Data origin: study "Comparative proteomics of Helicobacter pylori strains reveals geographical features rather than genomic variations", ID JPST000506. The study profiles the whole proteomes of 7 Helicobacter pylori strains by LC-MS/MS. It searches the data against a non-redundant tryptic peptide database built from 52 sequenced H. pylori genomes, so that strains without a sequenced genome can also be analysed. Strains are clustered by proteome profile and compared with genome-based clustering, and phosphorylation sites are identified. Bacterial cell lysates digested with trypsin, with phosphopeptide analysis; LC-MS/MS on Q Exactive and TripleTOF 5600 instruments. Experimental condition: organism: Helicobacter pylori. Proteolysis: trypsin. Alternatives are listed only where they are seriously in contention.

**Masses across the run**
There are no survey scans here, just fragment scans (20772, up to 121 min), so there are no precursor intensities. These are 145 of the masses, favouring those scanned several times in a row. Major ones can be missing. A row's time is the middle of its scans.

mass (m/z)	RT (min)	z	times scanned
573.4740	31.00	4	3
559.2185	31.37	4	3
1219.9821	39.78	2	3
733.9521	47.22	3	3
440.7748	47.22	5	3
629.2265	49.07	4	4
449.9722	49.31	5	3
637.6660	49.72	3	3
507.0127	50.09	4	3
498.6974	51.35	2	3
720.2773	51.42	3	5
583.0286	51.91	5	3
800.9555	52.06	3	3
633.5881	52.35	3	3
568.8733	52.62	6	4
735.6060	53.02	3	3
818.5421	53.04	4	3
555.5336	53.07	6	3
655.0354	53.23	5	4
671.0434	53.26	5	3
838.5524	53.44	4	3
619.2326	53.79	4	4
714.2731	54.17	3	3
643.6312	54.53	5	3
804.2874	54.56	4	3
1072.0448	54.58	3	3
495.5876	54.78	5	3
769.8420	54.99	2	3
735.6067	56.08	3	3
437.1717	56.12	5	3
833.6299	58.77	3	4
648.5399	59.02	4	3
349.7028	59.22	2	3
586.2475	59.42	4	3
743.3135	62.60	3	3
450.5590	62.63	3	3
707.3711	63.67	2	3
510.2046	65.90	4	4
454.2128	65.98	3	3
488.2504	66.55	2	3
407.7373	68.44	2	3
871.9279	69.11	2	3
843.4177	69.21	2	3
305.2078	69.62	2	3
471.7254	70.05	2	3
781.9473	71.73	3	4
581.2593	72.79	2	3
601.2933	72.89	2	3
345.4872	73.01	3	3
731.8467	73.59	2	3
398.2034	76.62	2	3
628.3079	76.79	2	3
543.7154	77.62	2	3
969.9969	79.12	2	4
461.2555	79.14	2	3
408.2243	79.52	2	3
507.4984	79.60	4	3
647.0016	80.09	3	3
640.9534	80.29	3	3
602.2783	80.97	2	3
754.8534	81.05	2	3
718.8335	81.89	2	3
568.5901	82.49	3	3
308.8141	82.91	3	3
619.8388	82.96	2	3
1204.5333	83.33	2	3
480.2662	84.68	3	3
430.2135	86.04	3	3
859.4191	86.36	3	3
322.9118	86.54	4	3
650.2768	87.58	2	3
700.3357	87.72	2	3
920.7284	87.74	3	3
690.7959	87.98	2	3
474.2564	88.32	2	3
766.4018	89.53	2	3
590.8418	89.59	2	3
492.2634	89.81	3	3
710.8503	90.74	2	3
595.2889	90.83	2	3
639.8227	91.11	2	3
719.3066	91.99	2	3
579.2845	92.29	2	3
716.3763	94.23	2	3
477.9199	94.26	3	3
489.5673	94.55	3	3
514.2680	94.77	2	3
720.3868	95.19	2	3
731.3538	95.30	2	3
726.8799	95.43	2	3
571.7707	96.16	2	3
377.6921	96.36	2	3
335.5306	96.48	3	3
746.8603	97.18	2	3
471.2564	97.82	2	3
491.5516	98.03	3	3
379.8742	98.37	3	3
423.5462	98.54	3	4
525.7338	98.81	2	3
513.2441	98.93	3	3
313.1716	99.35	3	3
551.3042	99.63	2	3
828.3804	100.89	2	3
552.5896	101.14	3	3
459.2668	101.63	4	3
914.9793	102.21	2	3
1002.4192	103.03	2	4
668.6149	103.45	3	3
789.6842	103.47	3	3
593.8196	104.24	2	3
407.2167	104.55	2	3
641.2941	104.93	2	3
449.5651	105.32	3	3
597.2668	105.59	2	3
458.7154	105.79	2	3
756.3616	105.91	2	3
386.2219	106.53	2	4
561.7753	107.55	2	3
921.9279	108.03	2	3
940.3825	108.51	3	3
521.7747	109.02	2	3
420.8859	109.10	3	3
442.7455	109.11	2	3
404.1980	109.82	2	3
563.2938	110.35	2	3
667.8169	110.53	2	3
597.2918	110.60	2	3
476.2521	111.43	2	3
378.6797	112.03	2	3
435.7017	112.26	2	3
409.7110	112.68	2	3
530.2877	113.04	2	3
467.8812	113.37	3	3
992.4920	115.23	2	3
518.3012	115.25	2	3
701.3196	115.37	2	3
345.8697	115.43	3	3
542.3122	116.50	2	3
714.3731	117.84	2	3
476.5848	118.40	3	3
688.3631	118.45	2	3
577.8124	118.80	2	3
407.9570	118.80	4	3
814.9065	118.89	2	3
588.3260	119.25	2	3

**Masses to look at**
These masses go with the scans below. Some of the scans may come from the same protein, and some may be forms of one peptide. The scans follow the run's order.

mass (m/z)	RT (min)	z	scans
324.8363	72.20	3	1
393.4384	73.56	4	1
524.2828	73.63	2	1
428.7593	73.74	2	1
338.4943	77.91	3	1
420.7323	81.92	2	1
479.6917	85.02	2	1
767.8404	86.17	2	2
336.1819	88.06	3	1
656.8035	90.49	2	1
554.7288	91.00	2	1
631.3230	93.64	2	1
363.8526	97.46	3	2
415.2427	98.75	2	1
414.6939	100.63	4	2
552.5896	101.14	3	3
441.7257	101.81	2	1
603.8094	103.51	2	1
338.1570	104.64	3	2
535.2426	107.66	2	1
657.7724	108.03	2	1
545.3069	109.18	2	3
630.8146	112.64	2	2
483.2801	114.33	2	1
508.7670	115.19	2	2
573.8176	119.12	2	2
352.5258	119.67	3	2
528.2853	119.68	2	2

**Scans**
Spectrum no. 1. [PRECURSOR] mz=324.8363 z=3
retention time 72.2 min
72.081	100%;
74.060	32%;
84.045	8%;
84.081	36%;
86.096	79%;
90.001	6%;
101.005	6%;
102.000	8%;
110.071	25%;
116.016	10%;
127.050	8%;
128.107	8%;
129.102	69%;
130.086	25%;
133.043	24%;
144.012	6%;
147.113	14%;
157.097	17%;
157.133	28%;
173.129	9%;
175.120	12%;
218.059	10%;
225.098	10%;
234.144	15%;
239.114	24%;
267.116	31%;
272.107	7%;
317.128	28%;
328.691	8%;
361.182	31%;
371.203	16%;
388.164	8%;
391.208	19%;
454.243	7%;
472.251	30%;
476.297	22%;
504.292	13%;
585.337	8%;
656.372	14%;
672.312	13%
Peak assignments: {"immonium V": 72.081, "y1++": 74.060, "immonium K-NH3": 84.081, "immonium L/I": 86.096, "immonium H": 110.071, "y1-H2O+": 129.102, "y1-NH3+": 130.086, "a1+": 133.043, "y1+": 147.113, "int GV": 157.097, "b2+": 218.059, "int HS": 225.098, "y2+": 234.144, "int TH": 239.114, "b3+": 317.128, "y6++": 328.691, "y3+": 371.203, "b4+": 388.164, "y4-H2O+": 454.243, "y4+": 472.251, "y5+": 585.337, "y6+": 656.372}
Sequences that fit:
  C(cam)GVAITHSK (almost certain)
Source protein: Bifunctional DNA-directed RNA polymerase subunit beta-beta' (rpoBC, O25806)

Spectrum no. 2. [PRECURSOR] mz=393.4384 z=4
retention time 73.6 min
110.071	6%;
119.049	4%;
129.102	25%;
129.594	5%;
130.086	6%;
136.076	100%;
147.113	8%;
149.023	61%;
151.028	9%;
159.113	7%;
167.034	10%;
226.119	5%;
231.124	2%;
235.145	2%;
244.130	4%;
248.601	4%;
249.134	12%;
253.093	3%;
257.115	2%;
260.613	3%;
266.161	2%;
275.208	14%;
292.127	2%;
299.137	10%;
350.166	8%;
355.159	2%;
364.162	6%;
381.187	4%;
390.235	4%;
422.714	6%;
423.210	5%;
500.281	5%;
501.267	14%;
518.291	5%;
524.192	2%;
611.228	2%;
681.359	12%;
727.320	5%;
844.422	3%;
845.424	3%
Peak assignments: {"immonium H": 110.071, "y1-H2O+": 129.102, "y2-NH3++": 129.594, "y1-NH3+": 130.086, "immonium Y": 136.076, "y1+": 147.113, "int DK": 244.130, "b2-NH3+": 249.134, "int HD": 253.093, "b2+": 266.161, "y2+": 275.208, "b6-H2O++": 355.159, "b6++": 364.162, "b3+": 381.187, "y3+": 390.235, "y6++": 422.714, "y4-H2O+": 500.281, "y4-NH3+": 501.267, "y4+": 518.291, "b4-NH3+": 524.192, "b5-NH3+": 611.228, "y5+": 681.359, "b6+": 727.320, "y6+": 844.422, "y6+ isotope": 845.424}
Sequences that fit:
  KHDC(cam)SVYYQDKK (almost certain)
Source protein: 3',5'-cyclic-nucleotide phosphodiesterase (HP_1042, O25683)

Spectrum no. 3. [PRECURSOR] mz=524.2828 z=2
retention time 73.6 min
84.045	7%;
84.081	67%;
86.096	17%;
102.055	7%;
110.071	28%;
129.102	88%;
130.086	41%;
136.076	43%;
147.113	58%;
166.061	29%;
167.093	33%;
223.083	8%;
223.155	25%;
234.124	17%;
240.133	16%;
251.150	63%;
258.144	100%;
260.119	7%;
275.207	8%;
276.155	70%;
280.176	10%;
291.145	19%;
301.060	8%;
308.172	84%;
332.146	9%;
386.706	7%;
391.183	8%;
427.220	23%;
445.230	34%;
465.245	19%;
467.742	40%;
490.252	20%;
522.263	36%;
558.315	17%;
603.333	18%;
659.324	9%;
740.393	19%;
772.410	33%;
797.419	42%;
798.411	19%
Peak assignments: {"immonium E-H2O": 84.045, "immonium K-NH3": 84.081, "immonium L/I": 86.096, "immonium E": 102.055, "immonium H": 110.071, "y1-H2O+": 129.102, "y1-NH3+": 130.086, "y1+": 147.113, "a2+": 223.155, "b2+": 251.150, "y2-H2O+": 258.144, "y2+": 276.155, "int H(cam)L-CO": 280.176, "int H(cam)L": 308.172, "int HH(cam)": 332.146, "b6++": 386.706, "y3+": 391.183, "b3-H2O+": 427.220, "b3+": 445.230, "y7++": 467.742, "y4+": 490.252, "int H(cam)LVD": 522.263, "b4+": 558.315, "y5+": 603.333, "b6+": 772.410, "y6+": 797.419}
Sequences that fit:
  LHH(cam)LVDEK (about even)
  LH(cam)HLVDEK (less likely)
Source protein: Bifunctional DNA-directed RNA polymerase subunit beta-beta' (rpoBC, O25806), if the peptide is right

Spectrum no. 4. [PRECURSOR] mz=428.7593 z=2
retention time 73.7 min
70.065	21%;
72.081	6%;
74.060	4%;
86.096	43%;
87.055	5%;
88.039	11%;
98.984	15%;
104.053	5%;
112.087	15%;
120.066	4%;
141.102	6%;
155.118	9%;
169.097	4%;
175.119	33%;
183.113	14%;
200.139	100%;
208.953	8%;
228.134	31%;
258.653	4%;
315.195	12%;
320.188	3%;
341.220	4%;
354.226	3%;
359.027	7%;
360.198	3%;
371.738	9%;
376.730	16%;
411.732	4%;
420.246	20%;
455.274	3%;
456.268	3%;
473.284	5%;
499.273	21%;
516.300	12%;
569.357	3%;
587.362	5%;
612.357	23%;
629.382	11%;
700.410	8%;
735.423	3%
Peak assignments: {"immonium L/I": 86.096, "a1+": 87.055, "immonium R-NH3": 112.087, "y1+": 175.119, "a2+": 200.139, "b2+": 228.134, "y4++": 258.653, "y5++": 315.195, "b3+": 341.220, "y6++": 371.738, "parent-NH3++": 420.246, "int IANR": 455.274, "y4-NH3+": 499.273, "y4+": 516.300, "y5-NH3+": 612.357, "y5+": 629.382}
Sequences that fit:
  NIIANRR (highly likely)
Source protein: Bifunctional DNA-directed RNA polymerase subunit beta-beta' (rpoBC, O25806)

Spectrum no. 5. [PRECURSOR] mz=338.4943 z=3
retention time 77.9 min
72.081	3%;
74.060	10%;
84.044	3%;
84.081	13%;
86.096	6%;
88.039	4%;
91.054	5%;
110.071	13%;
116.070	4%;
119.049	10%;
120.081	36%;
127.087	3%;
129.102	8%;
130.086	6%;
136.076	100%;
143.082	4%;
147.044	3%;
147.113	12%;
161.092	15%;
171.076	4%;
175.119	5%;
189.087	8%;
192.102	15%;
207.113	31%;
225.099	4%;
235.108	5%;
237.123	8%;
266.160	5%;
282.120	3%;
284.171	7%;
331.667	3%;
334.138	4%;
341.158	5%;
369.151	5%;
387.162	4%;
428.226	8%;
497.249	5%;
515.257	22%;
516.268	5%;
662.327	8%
Peak assignments: {"y1++": 74.060, "immonium K-NH3": 84.081, "immonium H": 110.071, "immonium F": 120.081, "y1-H2O+": 129.102, "y1-NH3+": 130.086, "immonium Y": 136.076, "y1+": 147.113, "int TS-CO": 161.092, "int TS-H2O": 171.076, "int TS": 189.087, "int SF-CO": 207.113, "int SH": 225.099, "int SF": 235.108, "a2+": 237.123, "y2-H2O+": 266.160, "int GSH": 282.120, "y2+": 284.171, "y6++": 331.667, "b3-H2O+": 334.138, "int SGSH": 369.151, "y4+": 428.226, "y5-H2O+": 497.249, "y5+": 515.257, "y6+": 662.327}
Sequences that fit:
  YTSFSGSHK (almost certain)
Source protein: UDP-3-O-acyl-N-acetylglucosamine deacetylase (lpxC, O25692)

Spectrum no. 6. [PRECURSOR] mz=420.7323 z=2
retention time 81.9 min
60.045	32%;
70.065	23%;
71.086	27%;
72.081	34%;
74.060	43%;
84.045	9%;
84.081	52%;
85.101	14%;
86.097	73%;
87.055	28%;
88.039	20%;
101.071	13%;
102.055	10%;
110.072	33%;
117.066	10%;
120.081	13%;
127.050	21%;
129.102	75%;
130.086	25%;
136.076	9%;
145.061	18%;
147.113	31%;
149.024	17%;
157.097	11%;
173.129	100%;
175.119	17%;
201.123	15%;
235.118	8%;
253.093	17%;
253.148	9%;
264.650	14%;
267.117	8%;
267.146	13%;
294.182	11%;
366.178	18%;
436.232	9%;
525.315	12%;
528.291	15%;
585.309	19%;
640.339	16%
Peak assignments: {"a1+": 60.045, "immonium Q-NH3": 84.045, "immonium K-NH3": 84.081, "immonium L/I": 86.097, "immonium D": 88.039, "immonium Q": 101.071, "immonium H": 110.072, "y1-H2O+": 129.102, "y1-NH3+": 130.086, "y1+": 147.113, "a2+": 173.129, "b2+": 201.123, "int LDH": 366.178, "y4+": 525.315, "y5+": 640.339}
Sequences that fit:
  SLDHLQK (highly likely)
Source protein: Peptidase M23 (BB413_05260, A0A2A6XGI0)

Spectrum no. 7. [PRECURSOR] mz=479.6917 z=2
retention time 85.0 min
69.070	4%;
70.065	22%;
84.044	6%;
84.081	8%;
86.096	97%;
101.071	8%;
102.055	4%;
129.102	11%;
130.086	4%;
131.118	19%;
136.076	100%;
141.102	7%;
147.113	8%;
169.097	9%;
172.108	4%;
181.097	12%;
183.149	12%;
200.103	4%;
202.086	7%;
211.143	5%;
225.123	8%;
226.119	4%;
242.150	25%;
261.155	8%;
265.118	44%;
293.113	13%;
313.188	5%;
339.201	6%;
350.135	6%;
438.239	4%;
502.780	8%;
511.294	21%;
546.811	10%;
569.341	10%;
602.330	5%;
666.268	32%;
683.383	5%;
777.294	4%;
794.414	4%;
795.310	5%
Peak assignments: {"immonium E-H2O": 84.044, "immonium K-NH3": 84.081, "immonium E": 102.055, "y1-H2O+": 129.102, "y1-NH3+": 130.086, "immonium Y": 136.076, "y1+": 147.113, "y2+": 261.155, "a2+": 265.118, "b2+": 293.113, "b3+": 350.135, "y6+": 666.268, "y7-H2O+": 777.294, "y7+": 795.310}
Sequences that fit:
  YEGMGC(cam)NK (almost certain)
Source protein: Catalase-related peroxidase (BB451_07880, A0AB73QML1)

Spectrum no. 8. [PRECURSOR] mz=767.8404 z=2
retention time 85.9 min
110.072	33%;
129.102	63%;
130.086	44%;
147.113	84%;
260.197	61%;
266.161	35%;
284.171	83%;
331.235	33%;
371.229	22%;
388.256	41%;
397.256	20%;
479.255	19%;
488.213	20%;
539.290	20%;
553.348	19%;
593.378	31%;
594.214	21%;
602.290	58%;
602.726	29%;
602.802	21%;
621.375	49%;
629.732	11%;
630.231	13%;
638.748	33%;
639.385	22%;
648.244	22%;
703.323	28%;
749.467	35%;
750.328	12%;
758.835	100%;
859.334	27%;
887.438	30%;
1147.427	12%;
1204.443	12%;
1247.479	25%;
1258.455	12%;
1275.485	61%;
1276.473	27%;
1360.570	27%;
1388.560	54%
Peak assignments: {"y1-H2O+": 129.102, "y1-NH3+": 130.086, "y1+": 147.113, "y2+": 260.197, "y3+": 331.235, "y4-NH3+": 371.229, "y4+": 388.256, "b4+": 488.213, "b10-NH3++": 594.214, "y10++": 602.290, "b10++": 602.726, "b11-NH3++": 629.732, "b5-H2O+": 630.231, "b5+": 648.244, "y12++": 703.323, "parent-H2O++": 758.835, "b7+": 859.334, "y8+": 887.438, "b9+": 1147.427, "b10+": 1204.443, "b11-NH3+": 1258.455, "b11+": 1275.485, "a12+": 1360.570, "b12+": 1388.560}
Sequences that fit:
  ESDRC(cam)PNC(cam)QGALK (almost certain)
Source protein: a variant or close relative of Proline--tRNA ligase (proS, A0A496JFF8)

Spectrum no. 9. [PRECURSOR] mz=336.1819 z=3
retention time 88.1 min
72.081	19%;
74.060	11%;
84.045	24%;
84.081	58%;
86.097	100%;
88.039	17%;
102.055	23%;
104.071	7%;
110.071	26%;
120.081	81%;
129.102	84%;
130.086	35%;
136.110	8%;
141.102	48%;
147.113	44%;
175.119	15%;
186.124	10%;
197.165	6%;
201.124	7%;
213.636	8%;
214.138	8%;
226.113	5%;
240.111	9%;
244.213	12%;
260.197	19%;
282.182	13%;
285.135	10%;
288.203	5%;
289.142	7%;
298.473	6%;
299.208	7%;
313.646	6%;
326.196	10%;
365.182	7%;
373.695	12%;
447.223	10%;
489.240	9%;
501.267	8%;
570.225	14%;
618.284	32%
Peak assignments: {"immonium E-H2O": 84.045, "immonium K-NH3": 84.081, "immonium L/I": 86.097, "immonium E": 102.055, "immonium F": 120.081, "y1+": 175.119, "b3-H2O++": 186.124, "y6-NH3++": 365.182, "y6++": 373.695, "y7++": 447.223, "y4+": 489.240, "b4-NH3+": 501.267, "y5+": 618.284}
Sequences that fit:
  LFKEENAR (highly likely)
Source protein: Bifunctional DNA-directed RNA polymerase subunit beta-beta' (rpoBC, O25806)

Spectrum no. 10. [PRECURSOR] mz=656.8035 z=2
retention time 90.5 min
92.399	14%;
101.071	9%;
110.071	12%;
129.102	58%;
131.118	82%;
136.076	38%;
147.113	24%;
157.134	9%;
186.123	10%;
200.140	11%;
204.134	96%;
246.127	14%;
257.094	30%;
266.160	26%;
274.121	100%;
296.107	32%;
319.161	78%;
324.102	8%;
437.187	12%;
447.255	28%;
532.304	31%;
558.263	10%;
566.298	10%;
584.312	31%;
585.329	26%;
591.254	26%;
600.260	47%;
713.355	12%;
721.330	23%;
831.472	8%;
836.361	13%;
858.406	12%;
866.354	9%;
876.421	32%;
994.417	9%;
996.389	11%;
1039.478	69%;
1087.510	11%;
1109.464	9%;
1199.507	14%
Peak assignments: {"immonium H": 110.071, "y1-H2O+": 129.102, "immonium Y": 136.076, "y1+": 147.113, "y2-H2O+": 186.123, "y2+": 204.134, "a2+": 246.127, "int HK": 266.160, "b2+": 274.121, "int C(cam)Y-CO": 296.107, "y3+": 319.161, "int C(cam)Y": 324.102, "b3+": 437.187, "y4+": 447.255, "int YEHK": 558.263, "y5-H2O+": 566.298, "y5+": 584.312, "y9-H2O++": 591.254, "b4+": 600.260, "y6+": 713.355, "y7-H2O+": 858.406, "b6+": 866.354, "y7+": 876.421, "y8+": 1039.478, "b8+": 1109.464, "y9+": 1199.507}
Sequences that fit:
  IC(cam)YYEHKDGK (almost certain)
Source protein: Sodium:calcium antiporter (HGK51_00605, A0ABD7CBC3) (or a close relative)

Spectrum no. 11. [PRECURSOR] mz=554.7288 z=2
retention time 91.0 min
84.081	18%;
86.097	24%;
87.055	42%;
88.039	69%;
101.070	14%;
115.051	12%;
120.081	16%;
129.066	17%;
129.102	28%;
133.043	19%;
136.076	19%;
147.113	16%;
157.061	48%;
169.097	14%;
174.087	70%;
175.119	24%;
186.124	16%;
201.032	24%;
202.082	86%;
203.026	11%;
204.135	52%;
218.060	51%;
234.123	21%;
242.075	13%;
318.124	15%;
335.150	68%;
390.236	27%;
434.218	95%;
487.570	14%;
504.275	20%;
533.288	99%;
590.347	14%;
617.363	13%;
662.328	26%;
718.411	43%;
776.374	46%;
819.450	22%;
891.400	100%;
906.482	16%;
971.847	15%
Peak assignments: {"immonium N": 87.055, "immonium D": 88.039, "immonium C(cam)": 133.043, "y1+": 175.119, "b2+": 218.060, "y2-NH3+": 318.124, "y2+": 335.150, "y3+": 434.218, "y4+": 533.288, "y5+": 662.328, "y6+": 776.374, "y7+": 891.400}
Sequences that fit:
  GC(cam)DNEVVC(cam)R (almost certain)
Source protein: Transglycosylase SLT domain-containing protein (HGK51_02520, A0ABD7CBM2)

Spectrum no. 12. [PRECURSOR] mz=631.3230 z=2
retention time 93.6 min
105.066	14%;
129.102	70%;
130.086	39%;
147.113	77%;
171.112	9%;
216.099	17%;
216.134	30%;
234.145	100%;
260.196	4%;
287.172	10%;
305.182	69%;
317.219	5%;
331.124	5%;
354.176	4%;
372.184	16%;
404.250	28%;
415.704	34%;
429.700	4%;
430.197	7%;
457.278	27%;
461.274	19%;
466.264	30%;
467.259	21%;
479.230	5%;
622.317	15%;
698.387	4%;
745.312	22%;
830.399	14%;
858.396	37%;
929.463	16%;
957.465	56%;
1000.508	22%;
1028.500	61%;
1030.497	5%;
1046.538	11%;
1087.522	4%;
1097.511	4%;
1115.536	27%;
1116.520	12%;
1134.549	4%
Peak assignments: {"y1-H2O+": 129.102, "y1-NH3+": 130.086, "y1+": 147.113, "int VA": 171.112, "b2+": 216.099, "y2-H2O+": 216.134, "y2+": 234.145, "y3-H2O+": 287.172, "y3+": 305.182, "b3+": 331.124, "y4+": 404.250, "b7++": 429.700, "y8++": 466.264, "b8++": 479.230, "parent-H2O++": 622.317, "b6+": 745.312, "a7+": 830.399, "b7+": 858.396, "a8+": 929.463, "b8+": 957.465, "a9+": 1000.508, "b9+": 1028.500, "y9+": 1046.538, "b10+": 1115.536}
Sequences that fit:
  SQDEREIVASK (almost certain)
Source protein: Bifunctional DNA-directed RNA polymerase subunit beta-beta' (rpoBC, O25806)

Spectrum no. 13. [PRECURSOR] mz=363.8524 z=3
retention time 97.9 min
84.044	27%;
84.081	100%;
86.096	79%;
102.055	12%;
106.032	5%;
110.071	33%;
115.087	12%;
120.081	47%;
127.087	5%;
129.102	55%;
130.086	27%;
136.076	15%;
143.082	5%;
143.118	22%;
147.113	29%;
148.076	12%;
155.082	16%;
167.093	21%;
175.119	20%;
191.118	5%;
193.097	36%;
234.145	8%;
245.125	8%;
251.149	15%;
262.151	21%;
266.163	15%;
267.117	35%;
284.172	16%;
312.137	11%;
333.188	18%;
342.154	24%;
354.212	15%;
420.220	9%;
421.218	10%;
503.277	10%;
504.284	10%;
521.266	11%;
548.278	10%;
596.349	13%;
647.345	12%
Peak assignments: {"immonium H": 110.071, "immonium F": 120.081, "y1+": 175.119, "y2-NH3+": 245.125, "y2+": 262.151, "y3+": 333.188, "y8++": 421.218, "y6+": 548.278, "y7+": 647.345}
Sequences that fit:
  TFH(cam)VGGTASR (more likely than not)
Source protein: Bifunctional DNA-directed RNA polymerase subunit beta-beta' (rpoBC, O25806), if the peptide is right

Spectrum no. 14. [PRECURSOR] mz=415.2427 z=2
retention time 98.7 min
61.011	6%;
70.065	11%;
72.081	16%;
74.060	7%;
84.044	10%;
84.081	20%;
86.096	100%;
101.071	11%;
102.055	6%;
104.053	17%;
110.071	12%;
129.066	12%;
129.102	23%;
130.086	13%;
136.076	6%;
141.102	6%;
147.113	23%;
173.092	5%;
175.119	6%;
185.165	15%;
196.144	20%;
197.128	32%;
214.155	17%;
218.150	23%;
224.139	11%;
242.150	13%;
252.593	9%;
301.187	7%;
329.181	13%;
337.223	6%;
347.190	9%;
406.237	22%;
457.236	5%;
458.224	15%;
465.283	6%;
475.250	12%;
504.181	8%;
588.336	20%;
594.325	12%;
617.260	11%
Peak assignments: {"immonium E-H2O": 84.044, "immonium K-NH3": 84.081, "immonium L/I": 86.096, "a1+": 101.071, "immonium E": 102.055, "y1-H2O+": 129.102, "y1-NH3+": 130.086, "y1+": 147.113, "a2+": 214.155, "y2+": 218.150, "b2-H2O+": 224.139, "b2+": 242.150, "y3-H2O+": 329.181, "b3-H2O+": 337.223, "y3+": 347.190, "parent-H2O++": 406.237, "y4-H2O+": 457.236, "y4-NH3+": 458.224, "b4-H2O+": 465.283, "y4+": 475.250, "y5+": 588.336, "b5-H2O+": 594.325}
Sequences that fit:
  QILQEAK (almost certain)
Source protein: DNA 3'-5' helicase (RGC63_04190, A0AAW9KJR3)

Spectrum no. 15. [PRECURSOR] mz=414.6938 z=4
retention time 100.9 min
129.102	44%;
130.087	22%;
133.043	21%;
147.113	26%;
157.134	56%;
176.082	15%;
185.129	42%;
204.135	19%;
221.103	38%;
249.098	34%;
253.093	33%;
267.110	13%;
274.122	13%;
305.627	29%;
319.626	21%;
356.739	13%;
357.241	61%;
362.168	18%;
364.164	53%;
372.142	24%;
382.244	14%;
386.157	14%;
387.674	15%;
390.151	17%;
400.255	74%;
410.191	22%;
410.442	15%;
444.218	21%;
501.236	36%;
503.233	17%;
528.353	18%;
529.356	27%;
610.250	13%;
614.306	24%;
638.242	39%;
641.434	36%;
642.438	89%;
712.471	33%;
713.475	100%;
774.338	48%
Peak assignments: {"y1-H2O+": 129.102, "y1-NH3+": 130.087, "immonium C(cam)": 133.043, "y1+": 147.113, "y2+": 204.135, "b2-H2O+": 249.098, "b2+": 267.110, "b5-H2O++": 319.626, "y3+": 364.164, "b3-H2O+": 386.157, "y6++": 387.674, "int HHD": 390.151, "parent-H2O++++": 410.191, "parent-NH3++++": 410.442, "y7++": 444.218, "int HDHI": 503.233, "y5+": 614.306, "b5-H2O+": 638.242, "y6+": 774.338}
Sequences that fit:
  EHHDHIIC(cam)LHC(cam)GK (almost certain)
Source protein: Ferric uptake regulation protein (fur, O25671)

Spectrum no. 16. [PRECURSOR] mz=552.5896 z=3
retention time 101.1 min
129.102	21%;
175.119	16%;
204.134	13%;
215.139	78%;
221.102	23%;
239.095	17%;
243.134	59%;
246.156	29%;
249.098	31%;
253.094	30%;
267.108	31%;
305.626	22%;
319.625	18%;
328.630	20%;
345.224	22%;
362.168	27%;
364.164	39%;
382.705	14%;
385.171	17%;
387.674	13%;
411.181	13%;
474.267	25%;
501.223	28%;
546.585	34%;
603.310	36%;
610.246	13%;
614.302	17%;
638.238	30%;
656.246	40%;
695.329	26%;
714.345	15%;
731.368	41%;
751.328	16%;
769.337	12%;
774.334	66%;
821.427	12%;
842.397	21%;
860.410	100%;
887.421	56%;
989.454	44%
The same neutral mass as scan 15, at another charge and at about the same time. The peaks in common include that scan's b2+, y2+, y3+, y5+, y6+ and y6++.
Peak assignments: {"y1-H2O+": 129.102, "y2+": 204.134, "b2-H2O+": 249.098, "int HD": 253.094, "b2+": 267.108, "b5-H2O++": 319.625, "b5++": 328.630, "y3+": 364.164, "b6++": 385.171, "y6++": 387.674, "int C(cam)LH": 411.181, "y4+": 501.223, "parent-H2O+++": 546.585, "y5+": 614.302, "b5-H2O+": 638.238, "b5+": 656.246, "y11++": 695.329, "b6-H2O+": 751.328, "b6+": 769.337, "y6+": 774.334, "y7+": 887.421}
Sequences that fit:
  EHHDHIIC(cam)LHC(cam)GK (almost certain)
Source protein: Ferric uptake regulation protein (fur, O25671)

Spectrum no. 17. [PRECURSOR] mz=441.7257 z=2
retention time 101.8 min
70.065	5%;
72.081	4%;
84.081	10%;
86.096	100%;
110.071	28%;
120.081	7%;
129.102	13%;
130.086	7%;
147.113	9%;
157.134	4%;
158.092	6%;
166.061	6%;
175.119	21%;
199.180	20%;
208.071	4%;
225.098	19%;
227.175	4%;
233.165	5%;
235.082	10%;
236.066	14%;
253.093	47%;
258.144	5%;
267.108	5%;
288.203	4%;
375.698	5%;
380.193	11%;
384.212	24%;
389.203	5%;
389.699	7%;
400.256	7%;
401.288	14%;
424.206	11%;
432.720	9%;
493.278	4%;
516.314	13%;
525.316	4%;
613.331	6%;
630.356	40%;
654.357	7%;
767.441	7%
Peak assignments: {"immonium L/I": 86.096, "immonium H": 110.071, "y1-NH3+": 158.092, "y1+": 175.119, "a2+": 225.098, "b2-H2O+": 235.082, "b2+": 253.093, "y2+": 288.203, "y6-NH3++": 375.698, "y6++": 384.212, "y3+": 401.288, "parent-H2O++": 432.720, "y4+": 516.314, "y5-NH3+": 613.331, "y5+": 630.356}
Sequences that fit:
  DHNDILR (almost certain)
Source protein: Arginine decarboxylase (AM496_03255, A0ABD4B6K2)
Likely co-fragmented peptide: ILEHIQK (2+, m/z 440.77): y1+ 147.113, b2+ 227.175, b4+ 493.278, y4+ 525.316, y5+ 654.357, y6+ 767.441

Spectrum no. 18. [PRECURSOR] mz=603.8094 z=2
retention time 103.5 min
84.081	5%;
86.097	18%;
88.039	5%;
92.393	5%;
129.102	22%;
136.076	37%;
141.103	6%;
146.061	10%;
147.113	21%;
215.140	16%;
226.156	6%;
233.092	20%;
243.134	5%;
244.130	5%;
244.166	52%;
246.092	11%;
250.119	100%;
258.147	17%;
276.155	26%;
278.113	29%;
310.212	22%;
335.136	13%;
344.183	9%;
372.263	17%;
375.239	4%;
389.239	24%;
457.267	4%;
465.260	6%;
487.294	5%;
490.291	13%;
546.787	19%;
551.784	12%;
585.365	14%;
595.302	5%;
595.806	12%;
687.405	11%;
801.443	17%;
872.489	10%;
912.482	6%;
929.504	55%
Peak assignments: {"immonium K-NH3": 84.081, "immonium L/I": 86.097, "immonium D": 88.039, "y1-H2O+": 129.102, "immonium Y": 136.076, "y1+": 147.113, "y2-H2O+": 226.156, "int DK": 244.130, "y2+": 244.166, "a2+": 250.119, "b2+": 278.113, "b3+": 335.136, "y3+": 372.263, "y9++": 465.260, "y4+": 487.294, "y10++": 546.787, "parent-NH3++": 595.302, "y6+": 687.405, "y7+": 801.443, "y8+": 872.489, "y9-NH3+": 912.482, "y9+": 929.504}
Sequences that fit:
  NYGANSIDKPK (almost certain)
Source protein: DUF4065 domain-containing protein (EGM89_04115, A0AB74KS72)

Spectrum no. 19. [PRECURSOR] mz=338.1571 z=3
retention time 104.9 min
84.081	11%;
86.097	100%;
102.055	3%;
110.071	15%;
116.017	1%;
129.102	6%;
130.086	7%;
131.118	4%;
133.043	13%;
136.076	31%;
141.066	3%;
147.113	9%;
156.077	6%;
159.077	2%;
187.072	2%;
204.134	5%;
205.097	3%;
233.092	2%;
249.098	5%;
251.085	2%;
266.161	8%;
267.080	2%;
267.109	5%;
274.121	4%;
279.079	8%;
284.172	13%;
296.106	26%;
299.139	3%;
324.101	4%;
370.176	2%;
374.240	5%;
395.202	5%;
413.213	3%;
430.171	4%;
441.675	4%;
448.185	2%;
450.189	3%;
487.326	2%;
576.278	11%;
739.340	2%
Compared with scan 10, this peptide measures about 300.14 Da lighter. The peaks in common include scan 10's b2+ and y1+. Shifted by that mass: scan 10's y5+ to 284.172 (y2+ here), y6+ to 413.213 (y3+ here), y7+ to 576.278 (y4+ here), y8+ to 739.340 (y5+ here).
Peak assignments: {"immonium K-NH3": 84.081, "immonium L/I": 86.097, "immonium E": 102.055, "immonium H": 110.071, "y1-H2O+": 129.102, "y1-NH3+": 130.086, "immonium C(cam)": 133.043, "immonium Y": 136.076, "y1+": 147.113, "int EH-H2O": 249.098, "y2-H2O+": 266.161, "int EH": 267.109, "b2+": 274.121, "y2+": 284.172, "int C(cam)Y-CO": 296.106, "int C(cam)Y": 324.101, "y5++": 370.176, "y3-H2O+": 395.202, "y3+": 413.213, "int YEH": 430.171, "y6-NH3++": 441.675, "y6++": 450.189, "y4+": 576.278, "y5+": 739.340}
Sequences that fit:
  IC(cam)YYEHK (almost certain)
Source protein: Sodium:calcium antiporter (HGK51_00605, A0ABD7CBC3)

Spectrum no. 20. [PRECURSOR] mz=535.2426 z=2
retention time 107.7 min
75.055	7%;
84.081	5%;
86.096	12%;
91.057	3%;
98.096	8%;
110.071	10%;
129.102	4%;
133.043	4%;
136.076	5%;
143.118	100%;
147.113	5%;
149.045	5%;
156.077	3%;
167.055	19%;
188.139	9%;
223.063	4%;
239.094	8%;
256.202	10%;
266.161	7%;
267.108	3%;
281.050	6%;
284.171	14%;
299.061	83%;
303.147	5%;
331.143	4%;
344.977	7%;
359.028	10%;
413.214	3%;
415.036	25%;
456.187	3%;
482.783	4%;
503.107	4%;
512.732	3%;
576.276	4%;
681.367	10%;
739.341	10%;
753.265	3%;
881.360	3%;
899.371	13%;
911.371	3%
Relative to scan 19, the neutral mass is about 57.02 Da heavier. Shared peaks include that scan's y1+, y2+, y3+, y4+ and y5+. Moved by the same mass: scan 19's b2+ to 331.143.
Peak assignments: {"immonium K-NH3": 84.081, "immonium L/I": 86.096, "immonium H": 110.071, "y1-H2O+": 129.102, "immonium C(cam)": 133.043, "immonium Y": 136.076, "a1+": 143.118, "y1+": 147.113, "y2-H2O+": 266.161, "int EH": 267.108, "y2+": 284.171, "a2+": 303.147, "b2+": 331.143, "y3+": 413.214, "y4+": 576.276, "y5+": 739.341, "y6-H2O+": 881.360, "y6+": 899.371}
Sequences that fit:
  (cam)-IC(cam)YYEHK (highly likely)
Source protein: Sodium:calcium antiporter (HGK51_00605, A0ABD7CBC3)

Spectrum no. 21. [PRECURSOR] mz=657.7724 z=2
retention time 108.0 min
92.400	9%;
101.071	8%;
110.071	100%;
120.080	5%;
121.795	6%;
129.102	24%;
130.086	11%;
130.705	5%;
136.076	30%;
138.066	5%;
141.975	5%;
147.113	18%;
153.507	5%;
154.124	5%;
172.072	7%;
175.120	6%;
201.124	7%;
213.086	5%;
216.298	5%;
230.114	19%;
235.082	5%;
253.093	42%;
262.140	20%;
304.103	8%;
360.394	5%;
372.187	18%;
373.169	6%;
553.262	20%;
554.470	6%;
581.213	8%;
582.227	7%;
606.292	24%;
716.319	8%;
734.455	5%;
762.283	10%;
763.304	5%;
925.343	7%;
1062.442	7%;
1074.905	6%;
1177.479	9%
Peak assignments: {"immonium Q": 101.071, "immonium H": 110.071, "y1-H2O+": 129.102, "y1-NH3+": 130.086, "immonium Y": 136.076, "y1+": 147.113, "b2-H2O+": 235.082, "b2+": 253.093, "y2+": 262.140, "y3-H2O+": 372.187, "y3-NH3+": 373.169, "y4+": 553.262, "b5-H2O+": 581.213, "y5+": 716.319, "b6+": 762.283, "b7+": 925.343, "y8+": 1062.442, "y9+": 1177.479}
Sequences that fit:
  HDC(cam)SVYYQDK (almost certain)
Source protein: 3',5'-cyclic-nucleotide phosphodiesterase (HP_1042, O25683)

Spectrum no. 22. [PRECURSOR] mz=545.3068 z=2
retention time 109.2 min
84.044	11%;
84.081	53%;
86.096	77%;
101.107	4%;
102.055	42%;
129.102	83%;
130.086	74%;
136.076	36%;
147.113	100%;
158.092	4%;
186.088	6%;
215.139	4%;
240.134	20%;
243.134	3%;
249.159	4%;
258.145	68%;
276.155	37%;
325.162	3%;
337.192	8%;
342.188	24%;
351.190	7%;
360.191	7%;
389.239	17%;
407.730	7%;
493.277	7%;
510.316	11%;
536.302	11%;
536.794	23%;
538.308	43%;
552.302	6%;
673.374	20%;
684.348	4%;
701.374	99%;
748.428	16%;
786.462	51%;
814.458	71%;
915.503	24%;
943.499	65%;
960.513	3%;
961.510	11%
Peak assignments: {"immonium E-H2O": 84.044, "immonium K-NH3": 84.081, "immonium L/I": 86.096, "immonium K": 101.107, "immonium E": 102.055, "y1-H2O+": 129.102, "y1-NH3+": 130.086, "immonium Y": 136.076, "y1+": 147.113, "a2+": 158.092, "b2+": 186.088, "int LE-CO": 215.139, "int LE": 243.134, "y2-H2O+": 258.145, "y2+": 276.155, "b3-NH3+": 325.162, "b3+": 342.188, "b6++": 351.190, "int PVY": 360.191, "y3+": 389.239, "b7++": 407.730, "a5+": 510.316, "parent-H2O++": 536.302, "parent-NH3++": 536.794, "b5+": 538.308, "y4+": 552.302, "a6+": 673.374, "b6-NH3+": 684.348, "b6+": 701.374, "y6+": 748.428, "a7+": 786.462, "b7+": 814.458, "a8+": 915.503, "b8+": 943.499}
Sequences that fit:
  NARPVYLEK (almost certain)
Source protein: Superoxide dismutase [Fe] (sodB, P43312)

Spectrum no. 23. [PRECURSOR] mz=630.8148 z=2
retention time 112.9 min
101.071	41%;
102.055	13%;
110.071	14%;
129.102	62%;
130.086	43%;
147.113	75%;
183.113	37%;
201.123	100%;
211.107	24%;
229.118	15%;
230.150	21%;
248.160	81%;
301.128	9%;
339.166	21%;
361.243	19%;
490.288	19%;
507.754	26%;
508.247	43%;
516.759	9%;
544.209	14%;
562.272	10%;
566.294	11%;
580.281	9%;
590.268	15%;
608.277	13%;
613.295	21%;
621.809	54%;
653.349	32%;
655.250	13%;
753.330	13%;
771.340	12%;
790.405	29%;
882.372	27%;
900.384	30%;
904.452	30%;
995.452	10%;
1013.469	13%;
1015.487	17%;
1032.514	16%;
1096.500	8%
Peak assignments: {"immonium Q": 101.071, "a1+": 102.055, "immonium H": 110.071, "y1-H2O+": 129.102, "y1-NH3+": 130.086, "y1+": 147.113, "a2+": 201.123, "b2-H2O+": 211.107, "b2+": 229.118, "y2-H2O+": 230.150, "y2+": 248.160, "int HY": 301.128, "b3-H2O+": 339.166, "y3+": 361.243, "y4+": 490.288, "y8-H2O++": 507.754, "y8-NH3++": 508.247, "y8++": 516.759, "y9++": 566.294, "a5+": 580.281, "b5-H2O+": 590.268, "b5+": 608.277, "parent-H2O++": 621.809, "y5+": 653.349, "b6-H2O+": 753.330, "b6+": 771.340, "y6+": 790.405, "b7-H2O+": 882.372, "b7+": 900.384, "y7+": 904.452, "b8-H2O+": 995.452, "b8+": 1013.469, "y8-NH3+": 1015.487, "y8+": 1032.514, "b9-H2O+": 1096.500}
Sequences that fit:
  EVQNHYEITK (almost certain)
Source protein: Bifunctional DNA-directed RNA polymerase subunit beta-beta' (rpoBC, O25806)

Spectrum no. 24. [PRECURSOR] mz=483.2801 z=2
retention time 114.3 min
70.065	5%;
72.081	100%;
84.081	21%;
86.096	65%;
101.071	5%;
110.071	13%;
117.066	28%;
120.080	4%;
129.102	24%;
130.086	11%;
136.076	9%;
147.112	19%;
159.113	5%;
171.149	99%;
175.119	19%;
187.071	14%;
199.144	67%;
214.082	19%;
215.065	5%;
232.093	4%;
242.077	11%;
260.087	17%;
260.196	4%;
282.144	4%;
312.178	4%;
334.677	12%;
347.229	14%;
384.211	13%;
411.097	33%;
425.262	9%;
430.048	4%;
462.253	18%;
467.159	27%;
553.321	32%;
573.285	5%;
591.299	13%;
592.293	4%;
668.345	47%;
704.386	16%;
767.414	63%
Peak assignments: {"immonium V": 72.081, "immonium L/I": 86.096, "immonium Q": 101.071, "immonium H": 110.071, "a2+": 171.149, "y1+": 175.119, "b2+": 199.144, "y2+": 312.178, "y5++": 334.677, "y6++": 384.211, "y3+": 425.262, "y4+": 553.321, "y5+": 668.345, "y6+": 767.414}
Sequences that fit:
  VVVN(deam)QLHR (almost certain)
Source protein: Bifunctional DNA-directed RNA polymerase subunit beta-beta' (rpoBC, O25806)

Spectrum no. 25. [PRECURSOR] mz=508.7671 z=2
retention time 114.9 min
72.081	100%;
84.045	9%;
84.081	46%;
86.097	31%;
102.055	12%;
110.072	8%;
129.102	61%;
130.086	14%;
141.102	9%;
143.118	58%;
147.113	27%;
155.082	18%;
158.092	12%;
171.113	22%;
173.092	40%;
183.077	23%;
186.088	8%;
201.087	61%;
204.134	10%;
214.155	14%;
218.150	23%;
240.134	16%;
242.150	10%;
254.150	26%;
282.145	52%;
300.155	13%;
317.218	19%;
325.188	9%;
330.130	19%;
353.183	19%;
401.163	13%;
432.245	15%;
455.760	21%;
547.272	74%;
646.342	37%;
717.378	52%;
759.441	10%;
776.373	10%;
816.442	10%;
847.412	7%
Peak assignments: {"immonium V": 72.081, "immonium E-H2O": 84.045, "immonium K-NH3": 84.081, "a1+": 102.055, "y1-H2O+": 129.102, "y1-NH3+": 130.086, "int AV-CO": 143.118, "y1+": 147.113, "int AV": 171.113, "a2+": 173.092, "b2-H2O+": 183.077, "b2+": 201.087, "y2+": 218.150, "int AVA": 242.150, "b3-H2O+": 282.145, "b3+": 300.155, "y3+": 317.218, "int VN(deam)D": 330.130, "b4-H2O+": 353.183, "y4+": 432.245, "y5+": 547.272, "y6+": 646.342, "y7+": 717.378, "y8+": 816.442}
Sequences that fit:
  EAVAVN(deam)DVAK (almost certain)
Source protein: Small ribosomal subunit protein bS20 (rpsT, P56027)

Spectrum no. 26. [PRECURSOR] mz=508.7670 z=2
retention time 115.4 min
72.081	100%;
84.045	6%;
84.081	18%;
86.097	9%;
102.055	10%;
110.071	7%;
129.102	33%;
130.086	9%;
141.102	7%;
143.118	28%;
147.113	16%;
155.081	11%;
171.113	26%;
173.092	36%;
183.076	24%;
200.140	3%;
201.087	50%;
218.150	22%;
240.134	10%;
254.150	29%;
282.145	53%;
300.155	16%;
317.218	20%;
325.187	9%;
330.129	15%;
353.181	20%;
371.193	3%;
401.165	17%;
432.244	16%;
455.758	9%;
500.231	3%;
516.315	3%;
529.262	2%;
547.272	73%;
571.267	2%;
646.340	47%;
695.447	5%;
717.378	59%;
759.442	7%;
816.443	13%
Same precursor as scan 25. The peaks in common include scan 25's y1+, y2+, y3+, y4+, y5+, y6+, y7+ and y8+.
Peak assignments: {"immonium V": 72.081, "immonium E-H2O": 84.045, "immonium K-NH3": 84.081, "a1+": 102.055, "y1-H2O+": 129.102, "y1-NH3+": 130.086, "int AV-CO": 143.118, "y1+": 147.113, "int AV": 171.113, "a2+": 173.092, "b2-H2O+": 183.076, "y2-H2O+": 200.140, "b2+": 201.087, "y2+": 218.150, "b3-H2O+": 282.145, "b3+": 300.155, "y3+": 317.218, "int VN(deam)D": 330.129, "b4-H2O+": 353.181, "b4+": 371.193, "int AVN(deam)D": 401.165, "y4+": 432.244, "y5-H2O+": 529.262, "y5+": 547.272, "y6+": 646.340, "y7+": 717.378, "y8+": 816.443}
Sequences that fit:
  EAVAVN(deam)DVAK (almost certain)
Source protein: Small ribosomal subunit protein bS20 (rpsT, P56027)

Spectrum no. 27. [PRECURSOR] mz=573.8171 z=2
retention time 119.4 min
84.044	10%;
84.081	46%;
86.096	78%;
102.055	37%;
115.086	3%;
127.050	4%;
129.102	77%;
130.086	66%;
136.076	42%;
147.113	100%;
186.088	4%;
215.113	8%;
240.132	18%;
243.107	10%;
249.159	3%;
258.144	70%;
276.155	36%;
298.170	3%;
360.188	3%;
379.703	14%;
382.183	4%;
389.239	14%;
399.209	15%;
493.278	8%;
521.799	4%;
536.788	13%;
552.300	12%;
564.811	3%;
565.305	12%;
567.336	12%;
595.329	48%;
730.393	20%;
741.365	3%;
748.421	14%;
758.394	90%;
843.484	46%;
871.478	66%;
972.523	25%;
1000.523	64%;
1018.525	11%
Compared with scan 22, this peptide measures about 57.02 Da heavier. Shared peaks include scan 22's y1+, y2+, y3+, y4+ and y6+. Moved by the same mass, divided by the ion's charge: that scan's b2+ to 243.107, b3+ to 399.209, b5+ to 595.329, b6+ to 758.394, b6++ to 379.703.
Peak assignments: {"immonium E-H2O": 84.044, "immonium K-NH3": 84.081, "immonium L/I": 86.096, "immonium E": 102.055, "y1-H2O+": 129.102, "y1-NH3+": 130.086, "immonium Y": 136.076, "y1+": 147.113, "a2+": 215.113, "b2+": 243.107, "y2-H2O+": 258.144, "y2+": 276.155, "b5++": 298.170, "int PVY": 360.188, "b6++": 379.703, "b3-NH3+": 382.183, "y3+": 389.239, "b3+": 399.209, "y4+": 552.300, "parent-H2O++": 564.811, "parent-NH3++": 565.305, "a5+": 567.336, "b5+": 595.329, "a6+": 730.393, "b6-NH3+": 741.365, "y6+": 748.421, "b6+": 758.394, "a7+": 843.484, "b7+": 871.478, "a8+": 972.523, "b8+": 1000.523}
Sequences that fit:
  (cam)-NARPVYLEK (more likely than not)
Source protein: Superoxide dismutase [Fe] (sodB, P43312), if the peptide is right

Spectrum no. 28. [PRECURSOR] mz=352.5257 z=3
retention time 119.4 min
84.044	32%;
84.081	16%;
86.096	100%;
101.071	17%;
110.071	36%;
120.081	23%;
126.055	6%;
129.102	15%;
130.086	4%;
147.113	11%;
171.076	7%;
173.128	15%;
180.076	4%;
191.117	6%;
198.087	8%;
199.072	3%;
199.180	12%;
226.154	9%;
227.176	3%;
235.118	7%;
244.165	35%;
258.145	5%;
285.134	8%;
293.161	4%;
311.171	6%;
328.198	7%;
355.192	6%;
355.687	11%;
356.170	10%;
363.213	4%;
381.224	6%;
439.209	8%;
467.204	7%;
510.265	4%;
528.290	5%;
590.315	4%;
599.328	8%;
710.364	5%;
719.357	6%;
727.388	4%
Peak assignments: {"immonium Q-NH3": 84.044, "immonium K-NH3": 84.081, "immonium L/I": 86.096, "a1+": 101.071, "immonium H": 110.071, "immonium F": 120.081, "y1-H2O+": 129.102, "y1-NH3+": 130.086, "y1+": 147.113, "y3++": 191.117, "b2-H2O+": 198.087, "b2-NH3+": 199.072, "y2-H2O+": 226.154, "int HP": 235.118, "y2+": 244.165, "int FH": 285.134, "b3-H2O+": 311.171, "y6-NH3++": 355.687, "int AFH": 356.170, "y3-H2O+": 363.213, "y3+": 381.224, "b5-H2O+": 510.265, "y4+": 528.290, "y5+": 599.328, "y6-NH3+": 710.364, "y6+": 727.388}
Sequences that fit:
  QSIQAFHPK (almost certain)
Source protein: Bifunctional DNA-directed RNA polymerase subunit beta-beta' (rpoBC, O25806)

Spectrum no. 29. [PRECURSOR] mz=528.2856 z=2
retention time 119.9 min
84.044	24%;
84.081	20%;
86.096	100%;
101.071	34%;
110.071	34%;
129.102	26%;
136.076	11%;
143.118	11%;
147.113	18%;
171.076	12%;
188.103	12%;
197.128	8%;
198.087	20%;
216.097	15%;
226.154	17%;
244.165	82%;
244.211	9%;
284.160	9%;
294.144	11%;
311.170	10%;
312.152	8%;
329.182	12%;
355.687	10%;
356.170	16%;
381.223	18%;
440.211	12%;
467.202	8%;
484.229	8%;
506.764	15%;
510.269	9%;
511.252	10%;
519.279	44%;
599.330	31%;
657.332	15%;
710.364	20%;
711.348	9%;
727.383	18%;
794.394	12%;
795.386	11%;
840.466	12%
Same neutral mass as scan 28, in a different charge state. The peaks in common include that scan's y1+, y2+, y3+, y5+ and y6+.
Peak assignments: {"immonium Q-NH3": 84.044, "immonium K-NH3": 84.081, "immonium L/I": 86.096, "a1+": 101.071, "immonium H": 110.071, "y1-H2O+": 129.102, "y1+": 147.113, "a2+": 188.103, "b2-H2O+": 198.087, "b2+": 216.097, "y2-H2O+": 226.154, "y2+": 244.165, "b3-H2O+": 311.170, "b3-NH3+": 312.152, "b3+": 329.182, "y6-NH3++": 355.687, "int AFH": 356.170, "y3+": 381.223, "b4-NH3+": 440.211, "int QAFH": 484.229, "b5-H2O+": 510.269, "b5-NH3+": 511.252, "parent-H2O++": 519.279, "y5+": 599.330, "b6-H2O+": 657.332, "y6-NH3+": 710.364, "y6+": 727.383, "b7-H2O+": 794.394, "b7-NH3+": 795.386, "y7+": 840.466}
Sequences that fit:
  QSIQAFHPK (almost certain)
Source protein: Bifunctional DNA-directed RNA polymerase subunit beta-beta' (rpoBC, O25806)

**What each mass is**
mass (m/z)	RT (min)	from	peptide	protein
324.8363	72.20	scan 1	C(cam)GVAITHSK	rpoBC
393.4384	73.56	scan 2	KHDC(cam)SVYYQDKK	HP_1042
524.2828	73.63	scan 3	LHH(cam)LVDEK (only a guess)	rpoBC, if the peptide is right
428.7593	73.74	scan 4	NIIANRR	rpoBC
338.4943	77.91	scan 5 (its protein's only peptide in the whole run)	YTSFSGSHK	lpxC (rests on one peptide)
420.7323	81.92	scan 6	SLDHLQK	Peptidase M23 (A0A2A6XGI0)
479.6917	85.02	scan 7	YEGMGC(cam)NK	Catalase-related peroxidase (A0AB73QML1)
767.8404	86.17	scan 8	ESDRC(cam)PNC(cam)QGALK	a variant or close relative of proS
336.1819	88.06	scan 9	LFKEENAR	rpoBC
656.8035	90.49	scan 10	IC(cam)YYEHKDGK	Sodium:calcium antiporter (A0ABD7CBC3) (or a close relative)
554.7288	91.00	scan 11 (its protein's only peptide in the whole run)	GC(cam)DNEVVC(cam)R	Transglycosylase SLT domain-containing protein (A0ABD7CBM2) (rests on one peptide)
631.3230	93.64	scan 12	SQDEREIVASK	rpoBC
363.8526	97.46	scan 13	TFH(cam)VGGTASR (uncertain)	rpoBC, if the peptide is right
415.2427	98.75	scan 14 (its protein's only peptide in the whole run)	QILQEAK	DNA 3'-5' helicase (A0AAW9KJR3) (rests on one peptide)
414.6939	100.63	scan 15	EHHDHIIC(cam)LHC(cam)GK	fur
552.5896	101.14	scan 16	EHHDHIIC(cam)LHC(cam)GK	fur
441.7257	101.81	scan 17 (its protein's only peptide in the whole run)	DHNDILR	Arginine decarboxylase (A0ABD4B6K2) (rests on one peptide)
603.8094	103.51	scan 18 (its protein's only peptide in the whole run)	NYGANSIDKPK	DUF4065 domain-containing protein (A0AB74KS72) (rests on one peptide)
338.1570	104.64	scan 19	IC(cam)YYEHK	Sodium:calcium antiporter (A0ABD7CBC3)
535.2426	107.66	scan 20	(cam)-IC(cam)YYEHK	Sodium:calcium antiporter (A0ABD7CBC3)
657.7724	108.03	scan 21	HDC(cam)SVYYQDK	HP_1042
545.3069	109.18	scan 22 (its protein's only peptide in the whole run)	NARPVYLEK	sodB (rests on one peptide)
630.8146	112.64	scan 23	EVQNHYEITK	rpoBC
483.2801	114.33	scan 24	VVVN(deam)QLHR	rpoBC
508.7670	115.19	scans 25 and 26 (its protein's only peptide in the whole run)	EAVAVN(deam)DVAK	rpsT (rests on one peptide)
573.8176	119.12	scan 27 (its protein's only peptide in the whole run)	(cam)-NARPVYLEK (uncertain)	sodB, if the peptide is right (rests on one peptide)
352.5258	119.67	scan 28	QSIQAFHPK	rpoBC
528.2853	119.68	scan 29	QSIQAFHPK	rpoBC

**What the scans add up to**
- Scans 1, 4, 9, 12, 23, 24, 28 and 29: 7 peptides of Bifunctional DNA-directed RNA polymerase subunit beta-beta' (rpoBC, O25806). These scans cover residues 147-154, 1034-1043, 1468-1476, 1821-1829, 2309-2319, 2338-2344 and 2794-2801 of its 2890 residues. Scans 3 and 13 may belong here too.
- Scans 2 and 21: 2 peptides of 3',5'-cyclic-nucleotide phosphodiesterase (HP_1042, O25683). These scans cover residues 247-258 of its 348 residues.
- Scans 10, 19 and 20: 2 peptides of Sodium:calcium antiporter (HGK51_00605, A0ABD7CBC3). These scans cover residues 96-105 of its 289 residues. 1 of the peptides could also come from a close relative.